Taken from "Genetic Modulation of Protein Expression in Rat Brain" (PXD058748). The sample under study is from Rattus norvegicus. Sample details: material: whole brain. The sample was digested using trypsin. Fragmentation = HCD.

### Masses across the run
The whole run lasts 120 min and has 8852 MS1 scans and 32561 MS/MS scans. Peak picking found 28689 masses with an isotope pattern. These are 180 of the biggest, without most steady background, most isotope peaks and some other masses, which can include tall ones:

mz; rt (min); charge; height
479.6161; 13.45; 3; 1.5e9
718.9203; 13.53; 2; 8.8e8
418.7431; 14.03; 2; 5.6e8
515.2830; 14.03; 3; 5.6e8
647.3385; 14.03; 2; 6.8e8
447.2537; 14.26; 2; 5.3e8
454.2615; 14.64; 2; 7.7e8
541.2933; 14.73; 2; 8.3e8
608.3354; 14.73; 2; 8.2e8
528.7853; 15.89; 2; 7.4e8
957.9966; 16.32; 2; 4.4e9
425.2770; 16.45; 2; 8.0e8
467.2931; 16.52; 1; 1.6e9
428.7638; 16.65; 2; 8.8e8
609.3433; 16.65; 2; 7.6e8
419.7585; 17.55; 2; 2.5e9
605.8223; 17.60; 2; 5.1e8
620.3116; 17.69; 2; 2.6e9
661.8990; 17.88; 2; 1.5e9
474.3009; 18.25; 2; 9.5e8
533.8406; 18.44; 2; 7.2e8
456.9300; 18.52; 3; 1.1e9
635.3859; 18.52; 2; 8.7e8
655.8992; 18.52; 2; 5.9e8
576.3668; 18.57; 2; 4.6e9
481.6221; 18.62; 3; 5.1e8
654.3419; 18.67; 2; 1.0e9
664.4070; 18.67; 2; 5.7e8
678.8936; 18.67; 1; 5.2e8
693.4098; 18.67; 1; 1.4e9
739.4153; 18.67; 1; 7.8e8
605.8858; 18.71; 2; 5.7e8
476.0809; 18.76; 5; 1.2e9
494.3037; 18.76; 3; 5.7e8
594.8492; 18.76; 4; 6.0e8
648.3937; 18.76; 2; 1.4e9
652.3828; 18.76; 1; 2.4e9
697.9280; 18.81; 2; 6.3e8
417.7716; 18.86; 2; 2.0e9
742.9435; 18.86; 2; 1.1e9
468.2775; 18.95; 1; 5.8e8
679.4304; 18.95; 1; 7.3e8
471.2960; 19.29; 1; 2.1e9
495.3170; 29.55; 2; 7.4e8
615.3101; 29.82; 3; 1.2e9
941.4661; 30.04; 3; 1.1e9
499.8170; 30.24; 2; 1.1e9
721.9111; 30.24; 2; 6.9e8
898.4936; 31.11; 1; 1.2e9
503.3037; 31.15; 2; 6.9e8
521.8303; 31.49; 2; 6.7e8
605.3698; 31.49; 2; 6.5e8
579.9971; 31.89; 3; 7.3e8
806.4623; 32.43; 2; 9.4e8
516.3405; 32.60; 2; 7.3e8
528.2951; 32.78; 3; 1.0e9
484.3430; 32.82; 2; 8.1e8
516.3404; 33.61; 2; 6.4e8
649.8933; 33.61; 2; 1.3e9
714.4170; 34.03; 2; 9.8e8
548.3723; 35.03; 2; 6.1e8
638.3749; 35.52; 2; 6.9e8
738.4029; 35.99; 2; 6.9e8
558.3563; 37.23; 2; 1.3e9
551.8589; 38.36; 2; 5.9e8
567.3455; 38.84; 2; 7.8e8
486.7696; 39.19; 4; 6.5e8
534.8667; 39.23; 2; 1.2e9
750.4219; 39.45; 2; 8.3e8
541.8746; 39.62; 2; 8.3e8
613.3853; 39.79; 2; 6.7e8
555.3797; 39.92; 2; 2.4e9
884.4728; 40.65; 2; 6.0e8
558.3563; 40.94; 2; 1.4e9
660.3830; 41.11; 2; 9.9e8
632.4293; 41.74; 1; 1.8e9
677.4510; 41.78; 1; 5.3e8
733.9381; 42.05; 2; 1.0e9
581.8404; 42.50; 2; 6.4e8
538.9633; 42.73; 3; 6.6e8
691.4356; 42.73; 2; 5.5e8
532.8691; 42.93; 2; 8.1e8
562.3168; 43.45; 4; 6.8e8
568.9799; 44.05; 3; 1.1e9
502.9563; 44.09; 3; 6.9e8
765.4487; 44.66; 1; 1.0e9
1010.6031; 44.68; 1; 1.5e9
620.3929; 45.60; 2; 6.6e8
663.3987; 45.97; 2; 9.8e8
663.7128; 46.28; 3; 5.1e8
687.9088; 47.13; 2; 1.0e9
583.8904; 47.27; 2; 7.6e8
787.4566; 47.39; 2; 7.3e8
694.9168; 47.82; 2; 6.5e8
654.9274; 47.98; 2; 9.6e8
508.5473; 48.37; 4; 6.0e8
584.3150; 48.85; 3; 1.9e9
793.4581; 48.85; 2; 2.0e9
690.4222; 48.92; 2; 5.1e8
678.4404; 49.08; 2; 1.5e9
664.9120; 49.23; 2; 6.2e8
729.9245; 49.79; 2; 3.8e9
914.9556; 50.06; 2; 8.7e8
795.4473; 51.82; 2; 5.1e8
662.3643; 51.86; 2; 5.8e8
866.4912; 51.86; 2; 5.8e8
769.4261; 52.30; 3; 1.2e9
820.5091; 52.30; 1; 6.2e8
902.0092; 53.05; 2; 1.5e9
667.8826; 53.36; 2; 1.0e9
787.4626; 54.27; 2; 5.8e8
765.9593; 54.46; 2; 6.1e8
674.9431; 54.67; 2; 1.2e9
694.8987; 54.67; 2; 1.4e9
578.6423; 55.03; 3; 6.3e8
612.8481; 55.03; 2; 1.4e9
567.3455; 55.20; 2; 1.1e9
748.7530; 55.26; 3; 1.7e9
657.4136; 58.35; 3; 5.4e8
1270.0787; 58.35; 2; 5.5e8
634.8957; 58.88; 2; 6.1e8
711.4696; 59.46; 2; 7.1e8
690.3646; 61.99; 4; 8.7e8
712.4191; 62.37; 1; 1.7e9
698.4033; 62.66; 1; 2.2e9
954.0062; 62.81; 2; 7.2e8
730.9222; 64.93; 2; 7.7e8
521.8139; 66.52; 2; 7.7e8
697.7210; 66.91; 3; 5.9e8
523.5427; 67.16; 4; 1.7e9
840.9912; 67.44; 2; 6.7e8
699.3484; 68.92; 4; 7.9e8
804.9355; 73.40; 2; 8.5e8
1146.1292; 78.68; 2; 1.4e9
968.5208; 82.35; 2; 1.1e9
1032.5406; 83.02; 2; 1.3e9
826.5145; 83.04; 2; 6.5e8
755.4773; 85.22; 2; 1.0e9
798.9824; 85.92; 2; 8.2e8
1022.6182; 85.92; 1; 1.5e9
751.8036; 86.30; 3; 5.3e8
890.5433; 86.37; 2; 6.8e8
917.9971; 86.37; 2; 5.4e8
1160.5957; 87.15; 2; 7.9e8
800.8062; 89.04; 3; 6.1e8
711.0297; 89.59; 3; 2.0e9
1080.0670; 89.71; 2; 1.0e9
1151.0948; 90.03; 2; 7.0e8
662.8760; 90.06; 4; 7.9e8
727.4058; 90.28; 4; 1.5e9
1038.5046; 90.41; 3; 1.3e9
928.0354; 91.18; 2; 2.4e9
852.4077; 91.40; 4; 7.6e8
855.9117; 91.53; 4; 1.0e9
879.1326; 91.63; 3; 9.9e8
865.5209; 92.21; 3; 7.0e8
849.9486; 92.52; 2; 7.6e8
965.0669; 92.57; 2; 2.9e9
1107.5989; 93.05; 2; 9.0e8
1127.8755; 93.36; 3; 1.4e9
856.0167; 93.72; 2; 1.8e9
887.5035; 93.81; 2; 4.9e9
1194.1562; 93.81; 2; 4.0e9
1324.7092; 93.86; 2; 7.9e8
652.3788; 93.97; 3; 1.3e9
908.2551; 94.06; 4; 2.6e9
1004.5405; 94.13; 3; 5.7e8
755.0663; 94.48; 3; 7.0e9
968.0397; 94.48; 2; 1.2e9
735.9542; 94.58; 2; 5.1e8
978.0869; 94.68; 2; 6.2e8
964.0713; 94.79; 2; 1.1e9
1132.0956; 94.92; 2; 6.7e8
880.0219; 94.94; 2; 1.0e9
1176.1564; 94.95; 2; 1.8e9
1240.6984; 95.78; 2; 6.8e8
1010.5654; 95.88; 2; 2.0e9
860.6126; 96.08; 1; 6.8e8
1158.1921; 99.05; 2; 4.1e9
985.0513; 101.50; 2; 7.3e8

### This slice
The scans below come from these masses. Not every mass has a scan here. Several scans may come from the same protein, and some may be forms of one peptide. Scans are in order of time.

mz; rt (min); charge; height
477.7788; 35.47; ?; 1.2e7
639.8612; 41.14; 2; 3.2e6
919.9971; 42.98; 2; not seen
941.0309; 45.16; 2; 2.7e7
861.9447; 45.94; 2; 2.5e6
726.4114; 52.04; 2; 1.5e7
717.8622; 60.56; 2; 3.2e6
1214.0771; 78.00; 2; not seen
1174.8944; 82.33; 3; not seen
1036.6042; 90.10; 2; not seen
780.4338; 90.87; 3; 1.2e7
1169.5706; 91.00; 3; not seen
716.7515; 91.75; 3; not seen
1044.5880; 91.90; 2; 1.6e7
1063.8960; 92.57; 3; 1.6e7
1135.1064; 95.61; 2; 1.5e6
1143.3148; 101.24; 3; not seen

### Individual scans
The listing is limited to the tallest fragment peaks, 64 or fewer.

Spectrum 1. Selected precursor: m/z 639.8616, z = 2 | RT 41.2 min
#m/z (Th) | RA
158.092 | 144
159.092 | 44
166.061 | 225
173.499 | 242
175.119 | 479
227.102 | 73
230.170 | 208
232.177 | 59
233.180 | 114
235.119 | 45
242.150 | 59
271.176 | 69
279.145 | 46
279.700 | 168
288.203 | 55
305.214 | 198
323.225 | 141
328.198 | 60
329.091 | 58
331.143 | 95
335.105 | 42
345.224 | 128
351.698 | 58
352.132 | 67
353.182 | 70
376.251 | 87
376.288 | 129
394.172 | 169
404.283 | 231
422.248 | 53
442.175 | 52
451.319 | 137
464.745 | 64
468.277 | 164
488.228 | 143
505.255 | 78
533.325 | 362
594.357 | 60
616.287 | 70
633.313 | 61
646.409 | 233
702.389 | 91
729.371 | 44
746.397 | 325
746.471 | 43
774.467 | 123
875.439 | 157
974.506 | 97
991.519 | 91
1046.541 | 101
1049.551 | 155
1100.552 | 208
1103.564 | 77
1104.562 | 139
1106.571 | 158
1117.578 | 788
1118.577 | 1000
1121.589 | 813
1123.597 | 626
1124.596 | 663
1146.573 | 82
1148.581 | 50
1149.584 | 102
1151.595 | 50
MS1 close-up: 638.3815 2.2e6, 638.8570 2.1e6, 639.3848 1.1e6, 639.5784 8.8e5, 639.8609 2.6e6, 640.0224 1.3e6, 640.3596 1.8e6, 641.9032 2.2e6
ID: [+304.2071]-VELQC[+57.0215]GLR (confidence 99%)
Source protein: Small ribosomal subunit protein mS27 (Mrps27, D4A3E8)
Peak annotations:
y1-NH3 158.092
y1 175.119
y2-NH3 271.176
y2 288.203
whole tag 305.214
y3-NH3 328.198
internal C[+57.0215]GL 331.143
y3 345.224
a1 376.288
b1 404.283
y4-NH3 488.228
y4 505.255
b2 533.325
y5-NH3 616.287
y5 633.313
b3 646.409
y6-NH3 729.371
y6 746.397
a4 746.471
b4 774.467
y7 875.439
b6 991.519

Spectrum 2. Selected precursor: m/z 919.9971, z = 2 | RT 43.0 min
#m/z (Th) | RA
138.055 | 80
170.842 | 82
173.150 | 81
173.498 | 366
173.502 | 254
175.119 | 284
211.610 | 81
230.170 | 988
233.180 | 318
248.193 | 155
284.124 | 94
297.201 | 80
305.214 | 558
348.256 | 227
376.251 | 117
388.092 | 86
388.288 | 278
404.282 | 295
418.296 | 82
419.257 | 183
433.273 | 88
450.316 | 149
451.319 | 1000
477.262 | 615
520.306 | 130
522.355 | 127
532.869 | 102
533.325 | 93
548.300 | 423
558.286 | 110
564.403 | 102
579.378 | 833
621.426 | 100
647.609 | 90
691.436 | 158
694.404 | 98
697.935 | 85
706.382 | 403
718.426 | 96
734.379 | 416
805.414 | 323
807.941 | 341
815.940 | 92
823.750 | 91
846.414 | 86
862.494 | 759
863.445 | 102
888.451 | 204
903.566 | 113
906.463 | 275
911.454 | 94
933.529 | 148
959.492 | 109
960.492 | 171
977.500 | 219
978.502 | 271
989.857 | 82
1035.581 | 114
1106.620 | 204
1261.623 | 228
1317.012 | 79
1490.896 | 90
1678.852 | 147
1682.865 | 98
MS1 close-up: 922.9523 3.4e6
ID: [+304.2071]-GDAWATAPADGAK[+304.2071] (confidence 99%)
Source protein: VPS10 domain-containing receptor SorCS3 (Sorcs3, D4A2I9)
Peak annotations:
internal PAD 284.124
whole tag 305.214
y1 451.319
b2 477.262
a3 520.306
y2 522.355
b3 548.300
y3 579.378
y4 694.404
a4 706.382
b4 734.379
b5 805.414
y6 862.494
b6-H2O 888.451
b6 906.463
y7 933.529
b7-H2O 959.492
b7 977.500
b7 isotope 978.502

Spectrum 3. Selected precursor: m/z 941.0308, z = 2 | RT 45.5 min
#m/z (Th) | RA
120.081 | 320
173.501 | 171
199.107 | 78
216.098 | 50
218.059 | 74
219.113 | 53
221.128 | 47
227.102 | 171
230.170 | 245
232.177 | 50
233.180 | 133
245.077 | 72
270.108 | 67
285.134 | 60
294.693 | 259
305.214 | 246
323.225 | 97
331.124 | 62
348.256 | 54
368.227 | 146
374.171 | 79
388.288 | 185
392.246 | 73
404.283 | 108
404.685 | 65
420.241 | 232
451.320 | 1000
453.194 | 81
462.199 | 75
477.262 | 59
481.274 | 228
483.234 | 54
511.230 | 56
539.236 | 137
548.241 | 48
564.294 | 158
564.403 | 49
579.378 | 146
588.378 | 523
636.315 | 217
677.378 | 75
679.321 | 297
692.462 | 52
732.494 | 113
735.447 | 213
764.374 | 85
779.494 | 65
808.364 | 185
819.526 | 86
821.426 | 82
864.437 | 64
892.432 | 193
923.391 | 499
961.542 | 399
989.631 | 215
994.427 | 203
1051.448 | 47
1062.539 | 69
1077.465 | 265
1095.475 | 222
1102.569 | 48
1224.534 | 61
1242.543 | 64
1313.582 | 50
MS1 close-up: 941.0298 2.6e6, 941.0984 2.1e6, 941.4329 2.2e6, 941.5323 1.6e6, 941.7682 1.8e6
ID: [+304.2071]-SEDQQPLSLQK[+304.2071] (confidence 99%)
Source protein: Kinase suppressor of ras 2 (Ksr2, M0RBD3)
Peak annotations:
whole tag 305.214
b1 392.246
y1 451.320
y2 579.378
b3 636.315
y3 692.462
b4 764.374
y4 779.494
a5 864.437
b5 892.432
y6 989.631
b7 1102.569
Probable second peptide in the scan: [+304.2071]-DGSDEDATFAGC[+57.0215]SQDPEFHK[+304.2071] (3+, m/z 941.10): b2 477.262, b3 564.294, y2 588.378, b4 679.321, y3 735.447, b5 808.364, b6 923.391, y5 961.542, b7 994.427, b8 1095.475, b9 1242.543, b10 1313.582

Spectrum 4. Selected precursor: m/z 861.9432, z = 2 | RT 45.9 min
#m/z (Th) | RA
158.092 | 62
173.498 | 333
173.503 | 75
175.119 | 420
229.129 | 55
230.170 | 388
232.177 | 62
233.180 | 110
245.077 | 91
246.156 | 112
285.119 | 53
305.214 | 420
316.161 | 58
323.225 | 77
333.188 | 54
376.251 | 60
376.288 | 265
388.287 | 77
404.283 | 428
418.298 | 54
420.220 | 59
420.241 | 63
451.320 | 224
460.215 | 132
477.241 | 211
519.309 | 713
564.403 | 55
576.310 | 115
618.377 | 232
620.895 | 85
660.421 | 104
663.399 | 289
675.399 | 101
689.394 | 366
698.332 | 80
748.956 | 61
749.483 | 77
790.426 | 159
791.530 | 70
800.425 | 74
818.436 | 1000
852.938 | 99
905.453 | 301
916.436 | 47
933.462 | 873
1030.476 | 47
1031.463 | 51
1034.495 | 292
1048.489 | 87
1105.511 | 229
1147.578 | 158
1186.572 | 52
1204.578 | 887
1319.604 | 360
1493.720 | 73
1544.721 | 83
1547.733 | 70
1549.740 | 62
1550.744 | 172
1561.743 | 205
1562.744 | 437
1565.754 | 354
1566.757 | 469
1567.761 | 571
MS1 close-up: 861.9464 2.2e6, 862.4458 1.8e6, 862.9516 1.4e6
ID: [+304.2071]-VDVGDDELVGSSAR (confidence 99%)
Source protein: Sosondowah ankyrin repeat domain family member B (Sowahb, A0ABK0LBQ6)
Peak annotations:
y1-NH3 158.092
y1 175.119
y2-NH3 229.129
internal DE 245.077
y2 246.156
whole tag 305.214
y3-NH3 316.161
y3 333.188
a1 376.288
b1 404.283
y4 420.220
y5-NH3 460.215
y5 477.241
b2 519.309
y6 576.310
b3 618.377
b4 675.399
y7 689.394
b5 790.426
y8-H2O 800.425
y8 818.436
p-H2O^2+ 852.938
b6 905.453
y9-NH3 916.436
y9 933.462
y10-H2O 1030.476
y10-NH3 1031.463
b7 1034.495
y10 1048.489
y11 1105.511
b8 1147.578
y12-H2O 1186.572
y12 1204.578
y13 1319.604

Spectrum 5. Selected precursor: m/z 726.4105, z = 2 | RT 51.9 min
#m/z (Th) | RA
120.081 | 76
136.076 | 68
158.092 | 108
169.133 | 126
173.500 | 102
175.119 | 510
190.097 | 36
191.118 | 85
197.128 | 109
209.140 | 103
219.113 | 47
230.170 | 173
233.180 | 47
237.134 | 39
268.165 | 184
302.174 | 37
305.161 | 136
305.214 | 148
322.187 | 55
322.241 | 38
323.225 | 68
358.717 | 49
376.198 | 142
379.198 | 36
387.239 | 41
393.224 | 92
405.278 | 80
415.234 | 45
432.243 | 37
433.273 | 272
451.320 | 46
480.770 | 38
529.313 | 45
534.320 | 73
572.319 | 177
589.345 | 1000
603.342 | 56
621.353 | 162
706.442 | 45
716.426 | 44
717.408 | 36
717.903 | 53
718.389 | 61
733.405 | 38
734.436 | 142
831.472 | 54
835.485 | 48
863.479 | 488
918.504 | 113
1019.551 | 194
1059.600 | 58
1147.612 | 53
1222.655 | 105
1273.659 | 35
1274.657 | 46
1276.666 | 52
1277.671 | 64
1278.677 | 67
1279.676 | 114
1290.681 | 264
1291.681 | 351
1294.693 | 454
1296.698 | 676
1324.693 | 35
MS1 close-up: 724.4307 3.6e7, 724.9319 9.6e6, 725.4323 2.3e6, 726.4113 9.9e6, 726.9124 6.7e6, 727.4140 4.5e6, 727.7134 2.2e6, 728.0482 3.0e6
ID: [+304.2071]-QTSLEPVAFR (confidence 99%)
Source protein: Coronin-7 (Coro7, O35828)
Peak annotations:
imm(F) 120.081
y1-NH3 158.092
internal PV-CO 169.133
y1 175.119
internal AF-CO 191.118
internal PV 197.128
internal AF 219.113
internal PVA 268.165
y2-NH3 305.161
whole tag 305.214
y2 322.187
y3-NH3 376.198
y3 393.224
a1 405.278
internal PVAF 415.234
b1 433.273
b2 534.320
y5-NH3 572.319
y5 589.345
b3-H2O 603.342
b3 621.353
a4 706.442
b4-H2O 716.426
p-H2O^2+ 717.408
p-NH3^2+ 717.903
y6 718.389
b4 734.436
y7 831.472
a5 835.485
b5 863.479
y8 918.504
y9 1019.551
b7 1059.600

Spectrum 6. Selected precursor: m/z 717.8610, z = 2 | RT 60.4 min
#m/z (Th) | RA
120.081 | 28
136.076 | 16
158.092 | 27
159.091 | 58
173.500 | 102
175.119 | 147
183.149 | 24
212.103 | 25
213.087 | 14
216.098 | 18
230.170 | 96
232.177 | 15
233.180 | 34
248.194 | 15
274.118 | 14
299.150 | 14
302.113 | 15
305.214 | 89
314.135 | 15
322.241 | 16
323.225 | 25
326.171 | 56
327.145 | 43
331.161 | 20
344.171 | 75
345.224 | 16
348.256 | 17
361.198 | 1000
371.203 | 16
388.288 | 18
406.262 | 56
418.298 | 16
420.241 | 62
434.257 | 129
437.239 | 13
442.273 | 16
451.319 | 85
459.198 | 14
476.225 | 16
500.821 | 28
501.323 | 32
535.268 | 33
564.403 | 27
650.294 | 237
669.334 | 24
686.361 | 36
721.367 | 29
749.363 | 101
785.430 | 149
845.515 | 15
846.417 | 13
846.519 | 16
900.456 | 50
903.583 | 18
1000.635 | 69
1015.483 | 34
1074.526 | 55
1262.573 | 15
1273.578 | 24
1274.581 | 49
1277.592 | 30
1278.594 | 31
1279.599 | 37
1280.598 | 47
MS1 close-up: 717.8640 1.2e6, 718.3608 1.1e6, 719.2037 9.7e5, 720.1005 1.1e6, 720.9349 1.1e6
ID: [+304.2071]-DDDVPLDWR (confidence 99%)
Source protein: 3'-phosphoadenosine 5'-phosphosulfate synthase 2 (Papss2, F7FL77)
Peak annotations:
y1-NH3 158.092
imm(W) 159.091
y1 175.119
internal DW-CO 274.118
internal DW 302.113
whole tag 305.214
internal PLD 326.171
y2-NH3 344.171
y2 361.198
b1 420.241
y3-NH3 459.198
y3 476.225
b2 535.268
b3 650.294
y5-NH3 669.334
y5 686.361
a4 721.367
b4 749.363
y6 785.430
b5 846.417
y7 900.456
y8 1015.483
b7 1074.526

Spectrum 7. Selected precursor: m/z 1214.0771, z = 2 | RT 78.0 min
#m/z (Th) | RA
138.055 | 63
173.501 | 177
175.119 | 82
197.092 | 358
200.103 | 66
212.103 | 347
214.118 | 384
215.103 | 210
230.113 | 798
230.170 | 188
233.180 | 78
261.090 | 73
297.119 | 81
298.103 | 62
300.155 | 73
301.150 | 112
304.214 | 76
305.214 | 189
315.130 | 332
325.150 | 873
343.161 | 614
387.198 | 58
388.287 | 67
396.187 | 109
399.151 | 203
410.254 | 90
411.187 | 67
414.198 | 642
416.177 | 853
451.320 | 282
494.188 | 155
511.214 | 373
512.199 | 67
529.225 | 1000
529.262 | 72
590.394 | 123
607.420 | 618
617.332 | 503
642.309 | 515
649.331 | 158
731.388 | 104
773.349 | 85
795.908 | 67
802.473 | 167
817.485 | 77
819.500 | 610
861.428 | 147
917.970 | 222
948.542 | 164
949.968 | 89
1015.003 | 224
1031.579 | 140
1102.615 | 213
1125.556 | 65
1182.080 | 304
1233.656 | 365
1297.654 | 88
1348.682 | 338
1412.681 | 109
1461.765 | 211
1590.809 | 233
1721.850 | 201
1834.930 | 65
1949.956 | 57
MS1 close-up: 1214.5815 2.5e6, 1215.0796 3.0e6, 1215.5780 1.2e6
ID: [+42.0106]-ATQADLMELDM[+15.9949]AMEPDRK[+304.2071] (confidence 70%); or [+42.0106]-ATQADLMELDMAM[+15.9949]EPDRK[+304.2071] (confidence 30%)
Source protein: Catenin beta-1 (Ctnnb1, Q9WU82)
Peak annotations, taking the likeliest candidate:
b2-H2O 197.092
internal QA 200.103
internal TQ-H2O 212.103
b2 215.103
internal TQ 230.113
internal ME 261.090
internal ADL 300.155
internal TQA 301.150
whole tag 305.214
internal QAD 315.130
b3-H2O 325.150
b3 343.161
b4-H2O 396.187
b4 414.198
internal TQAD 416.177
y1 451.320
b5-H2O 511.214
b5-NH3 512.199
b5 529.225
y2-NH3 590.394
y2 607.420
b6 642.309
b7 773.349
y4-NH3 802.473
y4 819.500
y13-CH4SO^2+ 917.970
y5 948.542
y13^2+ 949.968
p-CH4SO^2+ 1182.080
y8-CH4SO 1233.656
y8 1297.654
y9-CH4SO 1348.682
y9 1412.681
y10-CH4SO 1461.765
y11-CH4SO 1590.809
y12-CH4SO 1721.850
y13-CH4SO 1834.930
y14-CH4SO 1949.956

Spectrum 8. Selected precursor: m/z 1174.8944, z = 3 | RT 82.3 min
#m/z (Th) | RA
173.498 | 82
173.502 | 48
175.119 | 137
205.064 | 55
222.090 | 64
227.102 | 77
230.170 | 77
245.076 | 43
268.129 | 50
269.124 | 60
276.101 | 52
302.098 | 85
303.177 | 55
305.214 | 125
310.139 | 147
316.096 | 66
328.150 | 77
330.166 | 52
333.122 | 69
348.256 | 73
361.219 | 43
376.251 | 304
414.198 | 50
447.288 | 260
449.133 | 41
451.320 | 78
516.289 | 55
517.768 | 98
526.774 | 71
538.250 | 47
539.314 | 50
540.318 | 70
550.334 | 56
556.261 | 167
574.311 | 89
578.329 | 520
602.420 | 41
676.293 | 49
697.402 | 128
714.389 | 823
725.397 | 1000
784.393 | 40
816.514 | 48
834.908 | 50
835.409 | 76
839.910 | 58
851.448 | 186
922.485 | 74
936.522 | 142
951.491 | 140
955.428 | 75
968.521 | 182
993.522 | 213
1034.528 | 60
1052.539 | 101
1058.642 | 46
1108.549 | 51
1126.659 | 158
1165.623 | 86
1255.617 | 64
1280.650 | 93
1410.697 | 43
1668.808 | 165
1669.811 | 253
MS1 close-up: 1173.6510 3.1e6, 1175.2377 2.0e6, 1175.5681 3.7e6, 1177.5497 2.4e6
ID: [+304.2071]-AAMFPETLDEGM[+15.9949]QIPSTQFDAAHPTNVQR (confidence 90%)
Source protein: Catenin beta-1 (Ctnnb1, Q9WU82)
Peak annotations:
y1 175.119
internal GM[+15.9949] 205.064
internal PE 227.102
internal DE 245.076
internal M[+15.9949]Q 276.101
internal DEG 302.098
y2 303.177
whole tag 305.214
internal PET-H2O 310.139
internal PET 328.150
internal TLD 330.166
internal GM[+15.9949]Q 333.122
a1 348.256
b1 376.251
internal PSTQ 414.198
b2 447.288
internal DEGM[+15.9949] 449.133
y4 516.289
a3 550.334
internal PETLD 556.261
b3 578.329
internal PSTQFD 676.293
a4 697.402
y6 714.389
b4 725.397
y15^2+ 834.908
y15^2+ isotope 835.409
y7 851.448
y8 922.485
b6 951.491
y9 993.522
b7-H2O 1034.528
b7 1052.539
y10 1108.549
b8 1165.623
y11 1255.617
b9 1280.650
y15 1668.808
y15 isotope 1669.811

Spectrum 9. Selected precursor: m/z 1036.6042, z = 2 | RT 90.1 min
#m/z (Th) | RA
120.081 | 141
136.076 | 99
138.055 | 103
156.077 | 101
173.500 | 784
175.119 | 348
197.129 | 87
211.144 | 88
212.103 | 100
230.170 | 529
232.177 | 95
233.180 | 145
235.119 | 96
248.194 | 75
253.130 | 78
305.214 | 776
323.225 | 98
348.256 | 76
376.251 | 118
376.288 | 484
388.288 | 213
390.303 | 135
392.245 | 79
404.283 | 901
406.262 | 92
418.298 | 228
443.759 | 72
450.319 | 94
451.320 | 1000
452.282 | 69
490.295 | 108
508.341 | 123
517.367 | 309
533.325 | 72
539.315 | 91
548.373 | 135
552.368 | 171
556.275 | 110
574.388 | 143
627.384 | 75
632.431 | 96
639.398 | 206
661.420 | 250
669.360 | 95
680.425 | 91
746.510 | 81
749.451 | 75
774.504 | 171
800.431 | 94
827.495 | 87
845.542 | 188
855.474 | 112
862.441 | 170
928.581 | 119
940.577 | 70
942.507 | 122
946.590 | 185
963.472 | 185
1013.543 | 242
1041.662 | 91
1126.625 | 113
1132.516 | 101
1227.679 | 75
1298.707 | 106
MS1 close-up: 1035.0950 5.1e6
ID: [+304.2071]-VIGSIATIASSESTK[+304.2071] (confidence 99%)
Source protein: VPS10 domain-containing receptor SorCS3 (Sorcs3, D4A2I9)
Peak annotations:
whole tag 305.214
a1 376.288
b1 404.283
y1 451.320
b2 517.367
y2 552.368
b3 574.388
y3 639.398
b4 661.420
a5 746.510
b5 774.504
b6 845.542
y5 855.474
b7-H2O 928.581
y6 942.507
b7 946.590
y7 1013.543
b8-H2O 1041.662
y8 1126.625
y9 1227.679
y10 1298.707

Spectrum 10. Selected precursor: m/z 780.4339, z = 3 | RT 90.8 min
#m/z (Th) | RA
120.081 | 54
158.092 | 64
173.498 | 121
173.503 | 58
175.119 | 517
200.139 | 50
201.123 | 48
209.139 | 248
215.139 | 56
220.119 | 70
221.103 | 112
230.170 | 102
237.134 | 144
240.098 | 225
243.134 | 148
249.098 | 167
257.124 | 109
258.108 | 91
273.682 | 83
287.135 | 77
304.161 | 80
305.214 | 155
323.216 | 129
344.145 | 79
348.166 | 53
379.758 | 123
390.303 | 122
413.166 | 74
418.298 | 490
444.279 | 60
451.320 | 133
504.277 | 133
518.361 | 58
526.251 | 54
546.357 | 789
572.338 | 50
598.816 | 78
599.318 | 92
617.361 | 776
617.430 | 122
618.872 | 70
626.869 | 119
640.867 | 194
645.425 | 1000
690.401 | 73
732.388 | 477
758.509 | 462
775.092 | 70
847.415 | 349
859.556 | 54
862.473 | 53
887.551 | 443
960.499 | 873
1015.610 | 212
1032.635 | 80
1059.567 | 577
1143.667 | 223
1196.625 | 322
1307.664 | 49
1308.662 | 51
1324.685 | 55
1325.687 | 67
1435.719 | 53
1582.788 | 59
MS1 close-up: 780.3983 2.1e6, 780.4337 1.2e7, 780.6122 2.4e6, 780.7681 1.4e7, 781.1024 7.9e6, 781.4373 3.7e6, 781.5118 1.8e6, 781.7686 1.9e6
ID: [+304.2071]-LQVLEQQHVIDDLSLER (confidence 99%)
Source protein: Janus kinase and microtubule-interacting protein 1 (Jakmip1, Q3SWS9)
Peak annotations:
y1-NH3 158.092
y1 175.119
internal LS 201.123
internal HV-CO 209.139
internal LE-CO 215.139
internal HV 237.134
internal EQ-H2O 240.098
internal LE 243.134
internal QQ 257.124
internal EQ 258.108
y2-NH3 287.135
y2 304.161
whole tag 305.214
internal IDD 344.145
a1 390.303
b1 418.298
y4 504.277
a2 518.361
b2 546.357
y10^2+ 598.816
y10^2+ isotope 599.318
y5 617.361
a3 617.430
b8^2+ 640.867
b3 645.425
b9^2+ 690.401
y6 732.388
b4 758.509
y7 847.415
a5 859.556
b5 887.551
y8 960.499
b6 1015.610
y9 1059.567
b7 1143.667
y10 1196.625
y11-NH3 1307.664
y11-NH3 isotope 1308.662
y11 1324.685
y11 isotope 1325.687
y12-NH3 1435.719

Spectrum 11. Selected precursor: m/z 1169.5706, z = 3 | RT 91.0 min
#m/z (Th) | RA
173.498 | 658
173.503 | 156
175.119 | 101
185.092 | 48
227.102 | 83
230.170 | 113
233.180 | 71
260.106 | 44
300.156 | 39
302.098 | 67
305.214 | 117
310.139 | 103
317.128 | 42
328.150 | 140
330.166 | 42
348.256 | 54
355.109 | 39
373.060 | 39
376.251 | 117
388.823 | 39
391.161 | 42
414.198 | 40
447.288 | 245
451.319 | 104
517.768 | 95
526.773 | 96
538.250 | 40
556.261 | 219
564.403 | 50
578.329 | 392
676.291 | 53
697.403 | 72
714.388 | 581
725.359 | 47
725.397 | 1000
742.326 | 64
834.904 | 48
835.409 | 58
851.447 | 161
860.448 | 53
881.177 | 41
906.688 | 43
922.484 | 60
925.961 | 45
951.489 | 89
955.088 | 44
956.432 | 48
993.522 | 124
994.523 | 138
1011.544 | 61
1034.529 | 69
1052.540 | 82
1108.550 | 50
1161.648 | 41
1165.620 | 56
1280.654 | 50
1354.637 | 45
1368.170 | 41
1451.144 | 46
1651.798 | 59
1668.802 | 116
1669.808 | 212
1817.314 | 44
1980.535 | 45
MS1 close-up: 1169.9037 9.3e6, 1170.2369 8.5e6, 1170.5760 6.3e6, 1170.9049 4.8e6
Relative to scan 8, the neutral mass is about 15.97 Da lighter. Recurring here: scan 8's y1, y6, y7, y8, y9, y10, y15 and y15^2+.
ID: [+304.2071]-AAMFPETLDEGMQIPSTQFDAAHPTNVQR (confidence 99%)
Source protein: Catenin beta-1 (Ctnnb1, Q9WU82)
Peak annotations:
y1 175.119
internal PS 185.092
internal PE 227.102
internal MQ 260.106
internal DEG 302.098
whole tag 305.214
internal PET-H2O 310.139
internal GMQ 317.128
internal PET 328.150
internal TLD 330.166
a1 348.256
b1 376.251
internal QFD 391.161
internal PSTQ 414.198
b2 447.288
internal PETLD 556.261
b3 578.329
internal PSTQFD 676.291
a4 697.403
y6 714.388
b4 725.397
y15^2+ 834.904
y15^2+ isotope 835.409
y7 851.447
y8 922.484
b6 951.489
y9 993.522
y9 isotope 994.523
b7-H2O 1034.529
b7 1052.540
y10 1108.550
b8 1165.620
b9 1280.654
y15 1668.802
y15 isotope 1669.808

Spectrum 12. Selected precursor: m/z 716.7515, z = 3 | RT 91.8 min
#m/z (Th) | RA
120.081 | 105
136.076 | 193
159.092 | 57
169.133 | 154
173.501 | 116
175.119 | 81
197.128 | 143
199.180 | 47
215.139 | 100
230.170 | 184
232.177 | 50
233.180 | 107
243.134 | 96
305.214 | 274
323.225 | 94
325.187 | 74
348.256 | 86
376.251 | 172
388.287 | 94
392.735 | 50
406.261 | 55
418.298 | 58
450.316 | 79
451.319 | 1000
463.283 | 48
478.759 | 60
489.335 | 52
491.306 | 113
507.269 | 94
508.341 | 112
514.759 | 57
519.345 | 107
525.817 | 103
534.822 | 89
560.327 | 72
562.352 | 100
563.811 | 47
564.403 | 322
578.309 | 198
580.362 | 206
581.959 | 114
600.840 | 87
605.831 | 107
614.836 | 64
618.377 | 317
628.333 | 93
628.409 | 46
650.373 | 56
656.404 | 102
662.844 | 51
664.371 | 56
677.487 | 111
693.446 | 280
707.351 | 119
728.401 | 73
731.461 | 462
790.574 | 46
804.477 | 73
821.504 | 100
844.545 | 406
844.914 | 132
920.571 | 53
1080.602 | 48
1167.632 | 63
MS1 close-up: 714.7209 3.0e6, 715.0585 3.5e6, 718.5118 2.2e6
ID: [+304.2071]-ALELLHSC[+57.0215]VQELK[+304.2071] (confidence 99%)
Source protein: Trafficking protein particle complex subunit 10 (Trappc10, F1MAQ4)
Peak annotations:
internal LE-CO 215.139
internal LE 243.134
whole tag 305.214
a1 348.256
b1 376.251
y1 451.319
b2 489.335
b6^2+ 491.306
b7-H2O^2+ 525.817
b7^2+ 534.822
y2 564.403
b8-H2O^2+ 605.831
b8^2+ 614.836
b3 618.377
b9^2+ 664.371
y3 693.446
b10^2+ 728.401
b4 731.461
y4-NH3 804.477
y4 821.504
b5 844.545
y5 920.571
y6 1080.602
y7 1167.632

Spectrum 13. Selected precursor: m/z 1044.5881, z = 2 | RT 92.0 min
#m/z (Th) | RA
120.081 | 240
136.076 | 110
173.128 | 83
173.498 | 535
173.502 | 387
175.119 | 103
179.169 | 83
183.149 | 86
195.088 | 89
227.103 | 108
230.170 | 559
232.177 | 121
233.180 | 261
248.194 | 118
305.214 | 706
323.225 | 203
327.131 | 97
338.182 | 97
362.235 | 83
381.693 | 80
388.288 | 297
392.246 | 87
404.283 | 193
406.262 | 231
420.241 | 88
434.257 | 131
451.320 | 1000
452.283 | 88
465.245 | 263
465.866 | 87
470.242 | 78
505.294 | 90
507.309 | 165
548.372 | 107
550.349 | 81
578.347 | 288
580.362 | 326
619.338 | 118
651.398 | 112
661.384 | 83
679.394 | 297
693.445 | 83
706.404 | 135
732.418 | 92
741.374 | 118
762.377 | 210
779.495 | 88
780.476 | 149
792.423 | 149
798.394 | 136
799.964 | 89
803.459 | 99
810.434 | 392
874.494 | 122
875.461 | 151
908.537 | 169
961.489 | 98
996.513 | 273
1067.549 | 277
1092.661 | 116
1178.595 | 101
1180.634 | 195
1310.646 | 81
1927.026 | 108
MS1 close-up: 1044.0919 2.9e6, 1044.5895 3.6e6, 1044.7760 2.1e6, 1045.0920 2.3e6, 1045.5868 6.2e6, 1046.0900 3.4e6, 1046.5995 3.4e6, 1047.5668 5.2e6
ID: [+304.2071]-TTATMWALQSIEK[+304.2071] (confidence 99%)
Source protein: Transmembrane protein 205 (Tmem205, A6JNV8)
Peak annotations:
whole tag 305.214
b1 406.262
y1 451.320
b2 507.309
a3 550.349
b3 578.347
y2 580.362
a4 651.398
b4-H2O 661.384
b4 679.394
y3 693.445
y4 780.476
b5-H2O 792.423
b5 810.434
y5 908.537
b6 996.513
b7 1067.549
y7 1092.661
b8 1180.634

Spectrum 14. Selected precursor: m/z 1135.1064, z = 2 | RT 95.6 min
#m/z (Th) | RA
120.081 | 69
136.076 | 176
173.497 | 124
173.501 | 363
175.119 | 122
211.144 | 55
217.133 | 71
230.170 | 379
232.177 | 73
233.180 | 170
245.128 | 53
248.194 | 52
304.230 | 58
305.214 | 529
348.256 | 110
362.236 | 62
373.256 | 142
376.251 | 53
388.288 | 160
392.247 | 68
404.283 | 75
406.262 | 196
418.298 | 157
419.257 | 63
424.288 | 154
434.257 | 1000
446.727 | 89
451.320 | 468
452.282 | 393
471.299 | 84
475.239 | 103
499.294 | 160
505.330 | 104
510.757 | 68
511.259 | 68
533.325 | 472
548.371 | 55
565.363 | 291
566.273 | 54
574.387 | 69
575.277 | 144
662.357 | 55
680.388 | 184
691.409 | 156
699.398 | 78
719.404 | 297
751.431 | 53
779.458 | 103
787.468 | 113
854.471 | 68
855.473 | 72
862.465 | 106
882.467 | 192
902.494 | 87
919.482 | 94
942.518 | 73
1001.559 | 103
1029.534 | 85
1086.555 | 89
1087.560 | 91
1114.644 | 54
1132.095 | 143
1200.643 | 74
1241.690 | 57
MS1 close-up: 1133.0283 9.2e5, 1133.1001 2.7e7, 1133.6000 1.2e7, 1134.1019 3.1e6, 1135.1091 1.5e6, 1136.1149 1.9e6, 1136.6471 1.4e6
ID: [+304.2071]-EVWYFGLQYVDNK[+304.2071] (confidence 99%)
Source protein: Ezrin (Ezr, P31977)
Peak annotations:
imm(F) 120.081
imm(Y) 136.076
whole tag 305.214
a1 406.262
b1 434.257
y1 451.320
a2 505.330
b2 533.325
y2 565.363
y3 680.388
a3 691.409
b3 719.404
y4 779.458
a4 854.471
a4 isotope 855.473
b4 882.467
y5 942.518
b5 1029.534
b6 1086.555
b6 isotope 1087.560

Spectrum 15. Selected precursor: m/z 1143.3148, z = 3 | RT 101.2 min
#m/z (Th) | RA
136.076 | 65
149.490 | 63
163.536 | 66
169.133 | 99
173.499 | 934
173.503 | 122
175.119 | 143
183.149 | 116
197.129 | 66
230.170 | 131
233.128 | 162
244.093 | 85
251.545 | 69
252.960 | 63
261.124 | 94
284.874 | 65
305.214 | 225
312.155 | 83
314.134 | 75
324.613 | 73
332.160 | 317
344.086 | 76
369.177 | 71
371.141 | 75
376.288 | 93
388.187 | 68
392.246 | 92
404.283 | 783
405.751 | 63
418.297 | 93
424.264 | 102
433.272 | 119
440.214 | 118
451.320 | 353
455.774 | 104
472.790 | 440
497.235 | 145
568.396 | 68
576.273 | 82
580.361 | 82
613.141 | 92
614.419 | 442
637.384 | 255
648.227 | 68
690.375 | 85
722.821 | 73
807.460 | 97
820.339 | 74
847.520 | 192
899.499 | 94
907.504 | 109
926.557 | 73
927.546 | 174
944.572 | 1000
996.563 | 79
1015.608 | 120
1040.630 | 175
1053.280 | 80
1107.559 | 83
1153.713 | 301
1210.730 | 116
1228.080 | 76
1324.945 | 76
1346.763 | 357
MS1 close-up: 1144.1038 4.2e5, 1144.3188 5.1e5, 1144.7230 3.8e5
ID: [+304.2071]-VPLPSEILGPVDQYLGVPYAAPPIGEK[+304.2071] (confidence 99%)
Source protein: Neuroligin-3 (Nlgn3, Q62889)
Peak annotations:
imm(Y) 136.076
internal PV-CO 169.133
internal PV 197.129
internal PY-CO 233.128
internal DQ 244.093
internal PY 261.124
whole tag 305.214
internal PVD 312.155
internal PSE 314.134
internal PYA 332.160
internal GPVD 369.177
a1 376.288
b1 404.283
y5^2+ 424.264
internal PVDQ 440.214
y1 451.320
y6^2+ 472.790
y2 580.361
b3 614.419
y3 637.384
y5 847.520
y6-H2O 926.557
b6 927.546
y6 944.572
y7 1015.608
b7 1040.630
b8 1153.713
b9 1210.730
y10 1346.763

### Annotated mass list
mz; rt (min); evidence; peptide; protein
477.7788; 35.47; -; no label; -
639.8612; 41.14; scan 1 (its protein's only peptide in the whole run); [+304.2071]-VELQC[+57.0215]GLR; Mrps27 (rests on one peptide)
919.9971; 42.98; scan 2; [+304.2071]-GDAWATAPADGAK[+304.2071]; Sorcs3
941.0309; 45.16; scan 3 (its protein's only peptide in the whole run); [+304.2071]-SEDQQPLSLQK[+304.2071]; Ksr2 (rests on one peptide)
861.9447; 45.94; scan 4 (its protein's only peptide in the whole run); [+304.2071]-VDVGDDELVGSSAR; Sowahb (rests on one peptide)
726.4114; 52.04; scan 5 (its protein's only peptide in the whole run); [+304.2071]-QTSLEPVAFR; Coro7 (rests on one peptide)
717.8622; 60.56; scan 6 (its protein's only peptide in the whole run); [+304.2071]-DDDVPLDWR; Papss2 (rests on one peptide)
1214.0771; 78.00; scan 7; [+42.0106]-ATQADLMELDM[+15.9949]AMEPDRK[+304.2071] (site uncertain); Ctnnb1
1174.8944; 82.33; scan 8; [+304.2071]-AAMFPETLDEGM[+15.9949]QIPSTQFDAAHPTNVQR; Ctnnb1
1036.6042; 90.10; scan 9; [+304.2071]-VIGSIATIASSESTK[+304.2071]; Sorcs3
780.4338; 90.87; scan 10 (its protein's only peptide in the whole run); [+304.2071]-LQVLEQQHVIDDLSLER; Jakmip1 (rests on one peptide)
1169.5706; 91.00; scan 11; [+304.2071]-AAMFPETLDEGMQIPSTQFDAAHPTNVQR; Ctnnb1
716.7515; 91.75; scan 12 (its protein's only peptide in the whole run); [+304.2071]-ALELLHSC[+57.0215]VQELK[+304.2071]; Trappc10 (rests on one peptide)
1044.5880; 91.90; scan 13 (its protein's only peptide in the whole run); [+304.2071]-TTATMWALQSIEK[+304.2071]; Tmem205 (rests on one peptide)
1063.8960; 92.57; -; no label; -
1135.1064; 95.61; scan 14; [+304.2071]-EVWYFGLQYVDNK[+304.2071]; Ezr
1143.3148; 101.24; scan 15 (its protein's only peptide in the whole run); [+304.2071]-VPLPSEILGPVDQYLGVPYAAPPIGEK[+304.2071]; Nlgn3 (rests on one peptide)

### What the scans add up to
- Scans 2 and 9: 2 peptides of VPS10 domain-containing receptor SorCS3 (Sorcs3, D4A2I9). These scans cover residues 140-152 and 1197-1211 of its 1219 residues.
- Scans 7, 8 and 11: 2 peptides of Catenin beta-1 (Ctnnb1, Q9WU82). These scans cover residues 2-19 and 96-124 of its 781 residues.